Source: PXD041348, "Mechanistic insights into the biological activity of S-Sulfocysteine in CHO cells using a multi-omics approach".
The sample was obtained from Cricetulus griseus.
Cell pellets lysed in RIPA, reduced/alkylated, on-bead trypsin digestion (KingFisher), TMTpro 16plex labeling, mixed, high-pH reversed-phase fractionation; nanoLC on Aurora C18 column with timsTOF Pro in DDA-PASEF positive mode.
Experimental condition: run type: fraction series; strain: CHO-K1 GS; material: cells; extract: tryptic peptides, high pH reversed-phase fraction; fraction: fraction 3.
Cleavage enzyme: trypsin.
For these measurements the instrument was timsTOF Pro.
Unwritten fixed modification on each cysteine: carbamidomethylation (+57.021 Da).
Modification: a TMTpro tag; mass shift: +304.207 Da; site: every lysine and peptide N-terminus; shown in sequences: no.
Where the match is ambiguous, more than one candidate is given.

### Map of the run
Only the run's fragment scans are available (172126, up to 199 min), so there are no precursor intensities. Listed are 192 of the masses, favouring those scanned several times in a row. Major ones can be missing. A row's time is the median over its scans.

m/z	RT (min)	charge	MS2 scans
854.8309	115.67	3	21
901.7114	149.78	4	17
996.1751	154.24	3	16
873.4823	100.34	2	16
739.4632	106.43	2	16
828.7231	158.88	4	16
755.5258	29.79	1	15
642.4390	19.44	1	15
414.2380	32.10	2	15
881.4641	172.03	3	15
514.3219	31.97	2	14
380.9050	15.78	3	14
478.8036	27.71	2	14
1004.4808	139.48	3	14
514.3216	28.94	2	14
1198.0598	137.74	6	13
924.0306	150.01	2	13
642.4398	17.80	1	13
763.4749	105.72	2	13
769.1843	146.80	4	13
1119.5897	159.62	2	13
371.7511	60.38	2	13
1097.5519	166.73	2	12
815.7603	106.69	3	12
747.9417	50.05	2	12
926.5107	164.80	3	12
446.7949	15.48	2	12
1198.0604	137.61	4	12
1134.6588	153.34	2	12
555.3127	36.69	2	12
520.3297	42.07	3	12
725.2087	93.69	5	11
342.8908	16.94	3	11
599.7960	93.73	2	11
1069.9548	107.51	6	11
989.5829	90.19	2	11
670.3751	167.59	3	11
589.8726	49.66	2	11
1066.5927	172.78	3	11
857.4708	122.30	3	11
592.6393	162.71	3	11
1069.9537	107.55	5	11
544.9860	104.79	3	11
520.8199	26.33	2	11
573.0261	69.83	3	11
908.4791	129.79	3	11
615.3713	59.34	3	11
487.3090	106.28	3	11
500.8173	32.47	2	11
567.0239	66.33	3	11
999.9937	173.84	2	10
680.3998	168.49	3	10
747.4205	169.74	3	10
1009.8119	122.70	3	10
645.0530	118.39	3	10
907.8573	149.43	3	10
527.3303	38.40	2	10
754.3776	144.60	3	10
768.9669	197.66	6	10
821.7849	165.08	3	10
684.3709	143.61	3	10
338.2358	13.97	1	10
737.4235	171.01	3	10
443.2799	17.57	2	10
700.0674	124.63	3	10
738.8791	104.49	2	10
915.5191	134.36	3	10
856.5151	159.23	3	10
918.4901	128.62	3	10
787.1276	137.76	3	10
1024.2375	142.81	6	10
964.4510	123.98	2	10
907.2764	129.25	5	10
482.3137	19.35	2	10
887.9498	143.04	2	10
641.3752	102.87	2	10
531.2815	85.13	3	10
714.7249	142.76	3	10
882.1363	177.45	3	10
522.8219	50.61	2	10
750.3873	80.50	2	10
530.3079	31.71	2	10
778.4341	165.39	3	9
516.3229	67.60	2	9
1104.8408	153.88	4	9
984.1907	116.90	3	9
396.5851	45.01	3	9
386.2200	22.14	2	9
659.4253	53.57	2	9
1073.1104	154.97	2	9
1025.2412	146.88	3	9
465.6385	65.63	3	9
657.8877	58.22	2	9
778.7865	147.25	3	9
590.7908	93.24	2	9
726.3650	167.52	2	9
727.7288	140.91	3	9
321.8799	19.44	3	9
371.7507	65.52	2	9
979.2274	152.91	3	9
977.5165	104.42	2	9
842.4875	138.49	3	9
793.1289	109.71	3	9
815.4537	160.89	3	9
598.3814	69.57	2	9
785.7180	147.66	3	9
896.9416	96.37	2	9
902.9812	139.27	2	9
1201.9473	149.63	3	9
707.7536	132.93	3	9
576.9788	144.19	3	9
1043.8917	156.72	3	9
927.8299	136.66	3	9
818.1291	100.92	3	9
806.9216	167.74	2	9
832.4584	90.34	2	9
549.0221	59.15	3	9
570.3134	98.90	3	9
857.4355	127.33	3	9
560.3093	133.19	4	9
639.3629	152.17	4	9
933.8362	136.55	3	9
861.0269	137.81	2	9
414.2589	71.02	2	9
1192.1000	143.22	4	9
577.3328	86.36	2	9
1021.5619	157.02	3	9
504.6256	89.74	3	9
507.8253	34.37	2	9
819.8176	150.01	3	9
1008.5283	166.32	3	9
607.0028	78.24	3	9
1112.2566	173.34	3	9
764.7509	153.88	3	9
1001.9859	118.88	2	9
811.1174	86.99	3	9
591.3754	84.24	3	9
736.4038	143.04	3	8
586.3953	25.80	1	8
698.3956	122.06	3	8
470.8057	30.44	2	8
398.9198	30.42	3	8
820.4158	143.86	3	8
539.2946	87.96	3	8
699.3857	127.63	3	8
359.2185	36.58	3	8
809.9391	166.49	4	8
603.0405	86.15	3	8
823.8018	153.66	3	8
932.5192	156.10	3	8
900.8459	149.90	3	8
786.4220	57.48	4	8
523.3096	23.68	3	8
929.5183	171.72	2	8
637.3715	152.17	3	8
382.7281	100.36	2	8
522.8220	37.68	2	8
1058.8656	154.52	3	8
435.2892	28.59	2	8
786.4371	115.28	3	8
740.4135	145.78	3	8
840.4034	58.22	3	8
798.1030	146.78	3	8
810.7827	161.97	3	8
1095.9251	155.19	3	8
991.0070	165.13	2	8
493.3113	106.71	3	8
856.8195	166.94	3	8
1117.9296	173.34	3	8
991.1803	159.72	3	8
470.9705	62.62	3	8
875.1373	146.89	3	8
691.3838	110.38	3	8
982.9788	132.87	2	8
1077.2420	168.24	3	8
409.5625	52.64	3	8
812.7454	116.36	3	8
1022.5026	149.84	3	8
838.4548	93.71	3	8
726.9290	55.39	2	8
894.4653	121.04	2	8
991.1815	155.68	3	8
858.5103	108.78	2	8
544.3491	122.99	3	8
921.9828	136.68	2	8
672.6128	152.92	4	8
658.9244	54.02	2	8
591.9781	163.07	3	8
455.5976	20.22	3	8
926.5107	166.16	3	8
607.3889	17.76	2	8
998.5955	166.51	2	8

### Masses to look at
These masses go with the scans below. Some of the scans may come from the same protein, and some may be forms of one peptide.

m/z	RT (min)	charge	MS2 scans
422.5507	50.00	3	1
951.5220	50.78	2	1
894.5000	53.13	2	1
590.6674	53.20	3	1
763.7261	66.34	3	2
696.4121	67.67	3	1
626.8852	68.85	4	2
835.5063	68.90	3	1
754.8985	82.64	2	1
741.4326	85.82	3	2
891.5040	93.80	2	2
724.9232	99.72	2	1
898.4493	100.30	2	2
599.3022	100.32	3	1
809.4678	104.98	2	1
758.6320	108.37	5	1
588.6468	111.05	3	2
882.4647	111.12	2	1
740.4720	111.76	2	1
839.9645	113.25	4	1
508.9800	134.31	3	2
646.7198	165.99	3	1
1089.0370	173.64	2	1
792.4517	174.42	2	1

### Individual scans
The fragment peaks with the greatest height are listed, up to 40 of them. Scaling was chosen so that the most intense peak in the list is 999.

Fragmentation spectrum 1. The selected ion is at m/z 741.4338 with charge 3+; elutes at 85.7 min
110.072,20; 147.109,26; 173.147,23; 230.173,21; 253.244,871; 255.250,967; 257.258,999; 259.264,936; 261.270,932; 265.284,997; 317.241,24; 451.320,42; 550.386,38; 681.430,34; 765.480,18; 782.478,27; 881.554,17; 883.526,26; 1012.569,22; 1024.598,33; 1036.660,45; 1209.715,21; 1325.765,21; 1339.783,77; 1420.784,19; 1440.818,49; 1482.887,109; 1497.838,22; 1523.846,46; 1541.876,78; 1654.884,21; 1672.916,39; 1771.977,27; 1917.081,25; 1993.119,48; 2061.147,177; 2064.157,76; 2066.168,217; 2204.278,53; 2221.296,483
What each peak is: y1 = 451.32, y2 = 550.39, y3 = 681.43, y4 = 782.48, y5 = 883.53, y6 = 1012.57, b4 = 1036.66, b7 = 1339.78, b8 = 1440.82, b9 = 1541.88, b10 = 1672.92, b11 = 1771.98, b9-H2O = 1523.85, b10-H2O = 1654.88
Putative peptide: AKLDSSETTMVK, 0.90

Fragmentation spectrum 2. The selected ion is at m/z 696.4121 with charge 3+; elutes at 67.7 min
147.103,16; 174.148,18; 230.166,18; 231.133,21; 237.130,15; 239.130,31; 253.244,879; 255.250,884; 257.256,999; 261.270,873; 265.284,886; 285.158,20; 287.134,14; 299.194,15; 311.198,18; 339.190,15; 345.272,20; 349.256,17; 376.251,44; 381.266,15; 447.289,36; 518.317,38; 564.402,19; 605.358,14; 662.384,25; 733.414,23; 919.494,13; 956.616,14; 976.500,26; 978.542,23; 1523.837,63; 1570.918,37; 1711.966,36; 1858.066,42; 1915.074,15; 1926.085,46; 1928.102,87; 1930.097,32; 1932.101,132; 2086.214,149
What each peak is: y2 = 564.40, y12 = 1711.97, b1 = 376.25, b2 = 447.29, b3 = 518.32, b4 = 605.36, b5 = 662.38, b6 = 733.41, b9 = 976.50, b11 = 1523.84
Putative peptide: AAASGAAGDKDIK, 0.90

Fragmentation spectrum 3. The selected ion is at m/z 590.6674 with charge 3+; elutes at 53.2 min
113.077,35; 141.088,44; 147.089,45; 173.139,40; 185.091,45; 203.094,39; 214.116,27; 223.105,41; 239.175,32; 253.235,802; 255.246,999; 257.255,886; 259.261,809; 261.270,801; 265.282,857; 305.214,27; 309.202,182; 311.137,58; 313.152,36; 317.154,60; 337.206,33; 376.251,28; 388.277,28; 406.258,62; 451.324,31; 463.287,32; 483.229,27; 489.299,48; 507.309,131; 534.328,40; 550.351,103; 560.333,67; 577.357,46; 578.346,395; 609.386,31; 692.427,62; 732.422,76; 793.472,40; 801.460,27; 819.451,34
What each peak is: y1 = 451.32, y3 = 609.39, y4 = 692.43, y5 = 793.47, b1 = 406.26, b2 = 507.31, b3 = 578.35, b5 = 732.42, b6 = 819.45, b2-H2O = 489.30, b3-H2O = 560.33, a3 = 550.35, tag ion = 305.21
Putative peptide: TTAPGSSATT(-18.01)GTK, 0.30

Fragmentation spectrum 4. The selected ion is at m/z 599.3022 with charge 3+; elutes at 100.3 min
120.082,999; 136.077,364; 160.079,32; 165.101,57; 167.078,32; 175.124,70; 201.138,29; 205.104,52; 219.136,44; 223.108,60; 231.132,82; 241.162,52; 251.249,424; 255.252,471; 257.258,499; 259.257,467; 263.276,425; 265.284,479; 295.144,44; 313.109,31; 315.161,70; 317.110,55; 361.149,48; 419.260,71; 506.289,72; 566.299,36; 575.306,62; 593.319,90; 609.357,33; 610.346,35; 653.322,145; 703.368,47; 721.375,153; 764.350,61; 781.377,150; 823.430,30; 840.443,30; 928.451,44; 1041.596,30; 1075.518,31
What each peak is: y4 = 566.30, y5 = 653.32, y6 = 781.38, y7 = 928.45, y8 = 1075.52, b1 = 419.26, b2 = 506.29, b3 = 593.32, b4 = 721.38, y6-NH3 = 764.35, b3-H2O = 575.31, b4-H2O = 703.37, imm(F) = 120.08, imm(Y) = 136.08
Putative peptide: NSSQFFQSYVER, 0.99

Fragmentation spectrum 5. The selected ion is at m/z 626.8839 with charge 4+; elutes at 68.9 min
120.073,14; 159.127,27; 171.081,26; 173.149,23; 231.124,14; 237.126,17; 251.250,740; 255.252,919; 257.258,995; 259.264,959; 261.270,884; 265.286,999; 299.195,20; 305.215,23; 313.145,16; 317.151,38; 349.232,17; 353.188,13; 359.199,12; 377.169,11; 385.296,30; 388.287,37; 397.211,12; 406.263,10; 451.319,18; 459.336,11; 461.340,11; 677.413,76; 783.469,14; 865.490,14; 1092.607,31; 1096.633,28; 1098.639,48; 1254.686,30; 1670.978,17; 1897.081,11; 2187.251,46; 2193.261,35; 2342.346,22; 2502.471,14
What each peak is: y1 = 451.32, y3 = 677.41, b1 = 406.26, tag ion = 305.22
Putative peptide: TVKEEAEKPEK, 0.90

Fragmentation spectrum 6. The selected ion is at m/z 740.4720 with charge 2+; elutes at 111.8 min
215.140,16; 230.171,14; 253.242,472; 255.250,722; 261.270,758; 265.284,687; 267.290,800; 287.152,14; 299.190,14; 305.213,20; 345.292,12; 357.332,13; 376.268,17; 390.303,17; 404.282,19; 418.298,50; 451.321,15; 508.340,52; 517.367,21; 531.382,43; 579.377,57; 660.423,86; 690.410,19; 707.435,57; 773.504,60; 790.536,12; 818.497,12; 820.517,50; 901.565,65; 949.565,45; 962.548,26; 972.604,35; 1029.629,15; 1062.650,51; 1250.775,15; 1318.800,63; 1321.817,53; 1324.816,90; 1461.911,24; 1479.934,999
What each peak is: y1 = 451.32, y2 = 508.34, y3 = 579.38, y4 = 707.44, y5 = 820.52, y6 = 949.57, y7 = 1062.65, b1 = 418.30, b2 = 531.38, b3 = 660.42, b4 = 773.50, b5 = 901.57, b6 = 972.60, b7 = 1029.63, y4-NH3 = 690.41, a1 = 390.30, parent = 1479.93, tag ion = 305.21
Putative peptide: LLELQAGK, 0.90

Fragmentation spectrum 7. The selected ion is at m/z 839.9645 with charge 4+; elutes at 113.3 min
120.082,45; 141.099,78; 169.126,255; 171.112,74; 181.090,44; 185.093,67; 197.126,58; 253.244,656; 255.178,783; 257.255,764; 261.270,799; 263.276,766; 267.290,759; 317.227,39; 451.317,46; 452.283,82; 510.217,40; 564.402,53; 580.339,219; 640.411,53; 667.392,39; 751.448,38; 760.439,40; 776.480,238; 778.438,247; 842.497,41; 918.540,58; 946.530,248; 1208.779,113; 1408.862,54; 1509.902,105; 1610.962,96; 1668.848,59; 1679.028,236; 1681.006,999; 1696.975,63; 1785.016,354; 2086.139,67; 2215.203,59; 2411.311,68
What each peak is: y1 = 451.32, y2 = 564.40, y4 = 776.48, y5 = 1208.78, y6++ = 640.41, y7 = 1408.86, y8 = 1509.90, y9 = 1610.96, y11 = 1785.02, y14 = 2086.14, y15 = 2215.20, y17 = 2411.31, b1 = 452.28, b2 = 580.34, b4 = 778.44, b6 = 946.53, imm(F) = 120.08
Putative peptide: FQPTPAPVEDSVSSTTEAKPDLK, 0.99

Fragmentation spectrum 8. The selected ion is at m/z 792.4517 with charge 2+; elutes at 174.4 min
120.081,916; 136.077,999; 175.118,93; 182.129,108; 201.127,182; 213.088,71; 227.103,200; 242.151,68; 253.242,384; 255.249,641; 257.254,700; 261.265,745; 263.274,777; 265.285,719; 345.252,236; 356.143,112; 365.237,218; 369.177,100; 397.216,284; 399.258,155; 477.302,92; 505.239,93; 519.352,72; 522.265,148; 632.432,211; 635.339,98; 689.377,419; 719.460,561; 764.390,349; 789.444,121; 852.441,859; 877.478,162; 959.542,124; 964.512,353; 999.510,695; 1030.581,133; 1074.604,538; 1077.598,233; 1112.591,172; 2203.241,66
What each peak is: b2 = 477.30, b4 = 689.38, b5 = 852.44, b6 = 999.51, b7 = 1112.59, imm(F) = 120.08, imm(Y) = 136.08
Putative peptide: TAPDYFLLQVL, 0.99

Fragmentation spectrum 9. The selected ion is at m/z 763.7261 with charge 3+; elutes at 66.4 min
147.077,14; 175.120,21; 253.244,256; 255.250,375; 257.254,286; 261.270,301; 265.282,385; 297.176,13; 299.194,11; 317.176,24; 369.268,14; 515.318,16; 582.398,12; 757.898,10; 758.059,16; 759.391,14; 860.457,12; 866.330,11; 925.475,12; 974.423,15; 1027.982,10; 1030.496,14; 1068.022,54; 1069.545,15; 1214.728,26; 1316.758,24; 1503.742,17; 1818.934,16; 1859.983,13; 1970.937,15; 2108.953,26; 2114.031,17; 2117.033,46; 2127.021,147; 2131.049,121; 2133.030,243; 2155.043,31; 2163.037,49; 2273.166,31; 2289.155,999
What each peak is: y1 = 175.12, y8 = 974.42, b1++ = 369.27, b3++ = 515.32, b8-H2O++ = 757.90, parent-NH3+++ = 758.06, parent = 2289.16
Putative peptide: KYEQGTGCWQGPNR, 0.50

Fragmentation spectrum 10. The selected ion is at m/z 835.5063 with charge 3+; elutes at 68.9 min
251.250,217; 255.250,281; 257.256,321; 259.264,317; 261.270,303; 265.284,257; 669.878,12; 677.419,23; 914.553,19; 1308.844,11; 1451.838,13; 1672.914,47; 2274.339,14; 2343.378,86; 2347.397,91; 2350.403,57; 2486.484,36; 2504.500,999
What each peak is: y3 = 677.42, b8++ = 914.55, parent = 2504.50
Putative peptide: TVKEEAEKPEK, 0.60

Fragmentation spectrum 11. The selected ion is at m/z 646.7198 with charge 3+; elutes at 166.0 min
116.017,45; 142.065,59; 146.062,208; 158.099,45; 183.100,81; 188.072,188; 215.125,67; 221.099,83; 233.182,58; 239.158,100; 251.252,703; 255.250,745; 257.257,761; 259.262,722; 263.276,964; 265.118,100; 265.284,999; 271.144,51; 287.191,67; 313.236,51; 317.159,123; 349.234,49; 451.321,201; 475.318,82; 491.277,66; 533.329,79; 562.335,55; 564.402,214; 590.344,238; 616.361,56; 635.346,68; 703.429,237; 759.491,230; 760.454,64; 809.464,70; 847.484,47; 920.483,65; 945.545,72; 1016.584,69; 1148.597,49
What each peak is: y1 = 451.32, y2 = 564.40, b2 = 491.28, b3 = 590.34, b4 = 703.43, b5 = 760.45, b6 = 920.48, b8 = 1148.60
Putative peptide: EGVIGCLDLILK, 0.90

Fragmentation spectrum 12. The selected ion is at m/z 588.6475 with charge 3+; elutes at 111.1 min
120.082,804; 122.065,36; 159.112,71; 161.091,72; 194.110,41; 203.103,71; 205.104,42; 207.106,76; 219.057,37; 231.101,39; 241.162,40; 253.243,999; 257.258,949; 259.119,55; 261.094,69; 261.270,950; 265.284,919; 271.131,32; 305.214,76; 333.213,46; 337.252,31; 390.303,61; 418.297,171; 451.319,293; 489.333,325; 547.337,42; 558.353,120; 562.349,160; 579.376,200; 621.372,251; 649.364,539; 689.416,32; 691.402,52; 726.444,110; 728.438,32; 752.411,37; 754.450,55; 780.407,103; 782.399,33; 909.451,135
What each peak is: y1 = 451.32, y2 = 579.38, y3 = 726.44, b1 = 418.30, b2 = 489.33, b3 = 649.36, b4 = 780.41, b5 = 909.45, y2-NH3 = 562.35, a1 = 390.30, a3 = 621.37, a4 = 752.41, imm(F) = 120.08, tag ion = 305.21
Putative peptide: LACMEEFQK, 0.99

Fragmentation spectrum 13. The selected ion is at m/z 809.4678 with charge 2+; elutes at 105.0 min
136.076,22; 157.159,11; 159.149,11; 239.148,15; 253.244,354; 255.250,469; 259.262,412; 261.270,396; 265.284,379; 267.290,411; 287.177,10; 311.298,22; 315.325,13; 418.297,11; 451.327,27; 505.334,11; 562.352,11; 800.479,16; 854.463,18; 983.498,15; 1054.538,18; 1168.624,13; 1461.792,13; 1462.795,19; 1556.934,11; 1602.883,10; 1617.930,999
What each peak is: y1 = 451.33, b1 = 418.30, b2 = 505.33, b3 = 562.35, b5 = 854.46, b6 = 983.50, b7 = 1054.54, parent-H2O++ = 800.48, parent = 1617.93, imm(Y) = 136.08
Putative peptide: LSGYEEALK, 0.90

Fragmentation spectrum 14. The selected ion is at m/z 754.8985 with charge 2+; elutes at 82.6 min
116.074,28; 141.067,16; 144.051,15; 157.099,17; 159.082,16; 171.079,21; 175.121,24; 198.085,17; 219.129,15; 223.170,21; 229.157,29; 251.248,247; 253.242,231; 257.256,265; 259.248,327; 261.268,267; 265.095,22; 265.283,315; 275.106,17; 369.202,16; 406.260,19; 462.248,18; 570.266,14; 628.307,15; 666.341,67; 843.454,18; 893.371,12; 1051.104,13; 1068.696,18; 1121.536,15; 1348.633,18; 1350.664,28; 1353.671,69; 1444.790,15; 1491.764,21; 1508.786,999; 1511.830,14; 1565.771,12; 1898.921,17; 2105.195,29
What each peak is: y1 = 175.12, y7 = 843.45, b1 = 406.26, b3 = 666.34, parent = 1508.79
Putative peptide: TEMPCQALVR, 0.90

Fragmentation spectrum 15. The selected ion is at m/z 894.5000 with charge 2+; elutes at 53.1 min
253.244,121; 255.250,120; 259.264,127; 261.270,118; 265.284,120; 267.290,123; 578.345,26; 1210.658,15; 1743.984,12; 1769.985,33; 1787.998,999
What each peak is: y10 = 1210.66, b3 = 578.35, parent = 1788.00
Putative peptide: TTAPGSSATTGTK, 0.60

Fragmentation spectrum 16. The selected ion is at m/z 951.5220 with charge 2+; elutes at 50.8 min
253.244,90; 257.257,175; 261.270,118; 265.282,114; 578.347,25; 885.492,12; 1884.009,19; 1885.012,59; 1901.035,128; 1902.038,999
What each peak is: b3 = 578.35, b13++ = 885.49, parent = 1902.04
Putative peptide: TTAPGSSATTGTKN, 0.60

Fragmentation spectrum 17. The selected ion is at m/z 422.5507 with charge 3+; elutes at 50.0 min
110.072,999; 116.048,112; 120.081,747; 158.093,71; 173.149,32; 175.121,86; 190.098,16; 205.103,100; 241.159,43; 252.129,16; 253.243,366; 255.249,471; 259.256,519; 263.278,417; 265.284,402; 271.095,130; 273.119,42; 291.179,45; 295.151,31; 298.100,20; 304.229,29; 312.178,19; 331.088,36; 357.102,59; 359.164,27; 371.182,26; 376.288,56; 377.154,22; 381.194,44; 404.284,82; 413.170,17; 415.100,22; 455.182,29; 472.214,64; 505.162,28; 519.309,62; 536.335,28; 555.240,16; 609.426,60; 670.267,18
What each peak is: y1 = 175.12, y2 = 312.18, y3 = 472.21, b1 = 404.28, b2 = 519.31, y1-NH3 = 158.09, y2-NH3 = 295.15, y3-NH3 = 455.18, a1 = 376.29, internal CH = 298.10, imm(H) = 110.07, imm(F) = 120.08
Putative peptide: VDQFCHR, 0.99

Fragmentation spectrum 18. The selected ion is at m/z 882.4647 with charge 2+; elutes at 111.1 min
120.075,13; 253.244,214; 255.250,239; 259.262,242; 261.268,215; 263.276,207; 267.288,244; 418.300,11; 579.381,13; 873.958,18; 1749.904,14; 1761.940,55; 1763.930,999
What each peak is: y2 = 579.38, b1 = 418.30, parent-NH3++ = 873.96, parent = 1763.93
Putative peptide: LACMEEFQK, 0.90

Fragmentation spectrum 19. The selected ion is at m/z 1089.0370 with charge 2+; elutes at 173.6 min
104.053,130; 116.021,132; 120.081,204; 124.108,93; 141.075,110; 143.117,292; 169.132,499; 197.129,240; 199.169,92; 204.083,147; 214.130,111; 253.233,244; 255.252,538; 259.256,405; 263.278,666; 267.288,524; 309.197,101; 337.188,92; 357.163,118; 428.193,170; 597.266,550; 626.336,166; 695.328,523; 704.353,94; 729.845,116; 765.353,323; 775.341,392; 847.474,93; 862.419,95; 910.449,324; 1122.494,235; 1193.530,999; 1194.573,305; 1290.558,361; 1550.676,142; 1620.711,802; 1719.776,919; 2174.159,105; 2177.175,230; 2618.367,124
What each peak is: b4 = 862.42, b6 = 1122.49, b7 = 1193.53, b8 = 1290.56, b11 = 1620.71, b12 = 1719.78, internal APVC = 428.19, internal PVCAVV = 626.34, imm(M) = 104.05, imm(F) = 120.08
Putative peptide: YCFSEMAPVCAVVGGIL, 0.75

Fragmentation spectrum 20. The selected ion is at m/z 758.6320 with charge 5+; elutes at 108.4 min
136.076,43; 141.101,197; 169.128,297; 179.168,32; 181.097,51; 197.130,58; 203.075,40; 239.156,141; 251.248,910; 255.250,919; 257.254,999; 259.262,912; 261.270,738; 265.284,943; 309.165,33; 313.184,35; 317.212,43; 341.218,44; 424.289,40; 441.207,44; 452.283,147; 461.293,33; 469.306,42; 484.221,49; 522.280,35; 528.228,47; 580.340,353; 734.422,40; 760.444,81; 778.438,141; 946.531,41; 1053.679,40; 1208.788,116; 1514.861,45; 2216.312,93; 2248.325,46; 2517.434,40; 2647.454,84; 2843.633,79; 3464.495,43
Compared with scan 7, the neutral mass is about 432.29 Da heavier. Recurring here: scan 7's b1, b2, b4 and b6. Shifted by that mass: scan 7's y4 to 1208.79 (y5 here), y15 to 2647.45 (y16 here), y17 to 2843.63 (y18 here).
What each peak is: y5 = 1208.79, y16 = 2647.45, y18 = 2843.63, b1 = 452.28, b2 = 580.34, b4 = 778.44, b6 = 946.53, a1 = 424.29
Putative peptide: FQPTPAPVEDSVSSTTEAKPDLKK, 0.90

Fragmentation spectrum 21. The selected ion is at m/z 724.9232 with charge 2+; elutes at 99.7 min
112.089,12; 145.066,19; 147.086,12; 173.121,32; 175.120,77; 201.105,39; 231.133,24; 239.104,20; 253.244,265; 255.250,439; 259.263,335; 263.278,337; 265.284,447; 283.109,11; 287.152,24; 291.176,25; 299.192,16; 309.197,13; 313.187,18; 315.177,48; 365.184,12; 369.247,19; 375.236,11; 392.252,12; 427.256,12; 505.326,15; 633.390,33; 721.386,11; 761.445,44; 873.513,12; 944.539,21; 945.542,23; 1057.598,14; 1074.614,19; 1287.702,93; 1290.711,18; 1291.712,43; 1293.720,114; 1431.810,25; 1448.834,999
What each peak is: y1 = 175.12, y3 = 375.24, y9 = 1057.60, b1 = 392.25, b2 = 505.33, b3 = 633.39, b4 = 761.45, b7 = 1074.61, parent = 1448.83
Putative peptide: SLQQLAEVTR, 0.75

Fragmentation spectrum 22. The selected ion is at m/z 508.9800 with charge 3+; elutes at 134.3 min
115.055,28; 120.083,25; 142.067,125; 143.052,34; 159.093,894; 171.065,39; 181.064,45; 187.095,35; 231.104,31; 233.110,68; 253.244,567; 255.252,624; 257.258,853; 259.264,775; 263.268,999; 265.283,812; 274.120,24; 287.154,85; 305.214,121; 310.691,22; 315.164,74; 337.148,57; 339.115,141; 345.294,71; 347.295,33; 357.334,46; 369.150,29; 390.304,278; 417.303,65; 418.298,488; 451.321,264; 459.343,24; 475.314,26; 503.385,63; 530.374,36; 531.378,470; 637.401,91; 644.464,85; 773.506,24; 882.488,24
What each peak is: y1 = 451.32, y2 = 637.40, b1 = 418.30, b2 = 531.38, b3 = 644.46, b4 = 773.51, y2-NH3++ = 310.69, a1 = 390.30, a2 = 503.39, imm(W) = 159.09, tag ion = 305.21
Putative peptide: ILIEDWK, 0.99

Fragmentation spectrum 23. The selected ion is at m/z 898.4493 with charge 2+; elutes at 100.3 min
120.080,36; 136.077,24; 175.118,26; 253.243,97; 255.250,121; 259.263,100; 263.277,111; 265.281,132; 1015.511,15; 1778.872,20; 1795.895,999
What each peak is: y1 = 175.12, b6 = 1015.51, parent = 1795.90, imm(F) = 120.08, imm(Y) = 136.08
Putative peptide: NSSQFFQSYVER, 0.60

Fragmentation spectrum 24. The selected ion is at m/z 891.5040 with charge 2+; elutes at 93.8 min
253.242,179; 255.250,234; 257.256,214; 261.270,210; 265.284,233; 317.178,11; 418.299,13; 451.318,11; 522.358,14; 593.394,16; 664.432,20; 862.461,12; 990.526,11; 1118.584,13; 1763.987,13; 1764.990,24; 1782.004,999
What each peak is: y1 = 451.32, y2 = 522.36, y3 = 593.39, y4 = 664.43, b1 = 418.30, b4 = 862.46, b5 = 990.53, b6 = 1118.58, parent = 1782.00
Putative peptide: LWEEQQAAAK, 0.90

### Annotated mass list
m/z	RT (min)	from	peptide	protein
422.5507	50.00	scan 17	VDQFCHR	SUMO-activating enzyme subunit 1 (A0A8C2MAB7)
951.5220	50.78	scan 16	TTAPGSSATTGTKN (uncertain)	Ckap5, if the peptide is right
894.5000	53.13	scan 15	TTAPGSSATTGTK (uncertain)	Ckap5, if the peptide is right
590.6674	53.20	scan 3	TTAPGSSATT(-18.01)GTK (only a guess)	Ckap5, if the peptide is right
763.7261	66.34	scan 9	KYEQGTGCWQGPNR (uncertain)	Glucosidase 2 subunit beta (G3H697), if the peptide is right
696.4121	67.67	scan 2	AAASGAAGDKDIK	Ckap5
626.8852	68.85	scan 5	TVKEEAEKPEK	Glucosidase 2 subunit beta (G3H697)
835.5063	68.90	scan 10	TVKEEAEKPEK (uncertain)	Glucosidase 2 subunit beta (G3H697), if the peptide is right
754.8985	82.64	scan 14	TEMPCQALVR	Ckap5
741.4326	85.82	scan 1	AKLDSSETTMVK	SUMO-activating enzyme subunit 1 (A0A8C2MAB7)
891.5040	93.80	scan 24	LWEEQQAAAK	Glucosidase 2 subunit beta (G3H697)
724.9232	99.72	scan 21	SLQQLAEVTR (uncertain)	Glucosidase 2 subunit beta (G3H697), if the peptide is right
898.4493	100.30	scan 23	NSSQFFQSYVER (uncertain)	Ckap5, if the peptide is right
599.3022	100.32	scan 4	NSSQFFQSYVER	Ckap5
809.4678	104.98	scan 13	LSGYEEALK	Ckap5
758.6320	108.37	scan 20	FQPTPAPVEDSVSSTTEAKPDLKK	Ckap5
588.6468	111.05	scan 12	LACMEEFQK	Ckap5
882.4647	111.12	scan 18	LACMEEFQK	Ckap5
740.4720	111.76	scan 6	LLELQAGK	Glucosidase 2 subunit beta (G3H697)
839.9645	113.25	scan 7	FQPTPAPVEDSVSSTTEAKPDLK	Ckap5
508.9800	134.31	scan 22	ILIEDWK	Glucosidase 2 subunit beta (G3H697)
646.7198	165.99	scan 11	EGVIGCLDLILK	Ckap5
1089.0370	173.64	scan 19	YCFSEMAPVCAVVGGIL (uncertain)	SUMO-activating enzyme subunit 1 (A0A8C2MAB7), if the peptide is right
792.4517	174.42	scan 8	TAPDYFLLQVL	SUMO-activating enzyme subunit 1 (A0A8C2MAB7)

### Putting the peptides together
- Scans 1, 8 and 17: 3 peptides of SUMO-activating enzyme subunit 1 (A0A8C2MAB7). These scans cover residues 148-154, 203-214 and 242-252 of its 352 residues. Scan 19 may belong here too.
- Scans 2, 4, 7, 11, 12, 13, 14, 18 and 20: 8 peptides of Cytoskeleton-associated protein 5 (Ckap5, A0A8C2M2M6). These scans cover residues 25-33, 521-533, 617-625, 633-642, 1103-1126, 1236-1247 and 1871-1882 of its 2032 residues. Scans 3, 15, 16 and 23 may belong here too.
- Scans 5, 6, 22 and 24: 4 peptides of Glucosidase 2 subunit beta (I79_005851, G3H697). These scans cover residues 143-149, 159-166, 178-188 and 197-206 of its 556 residues. Scans 9, 10 and 21 may belong here too.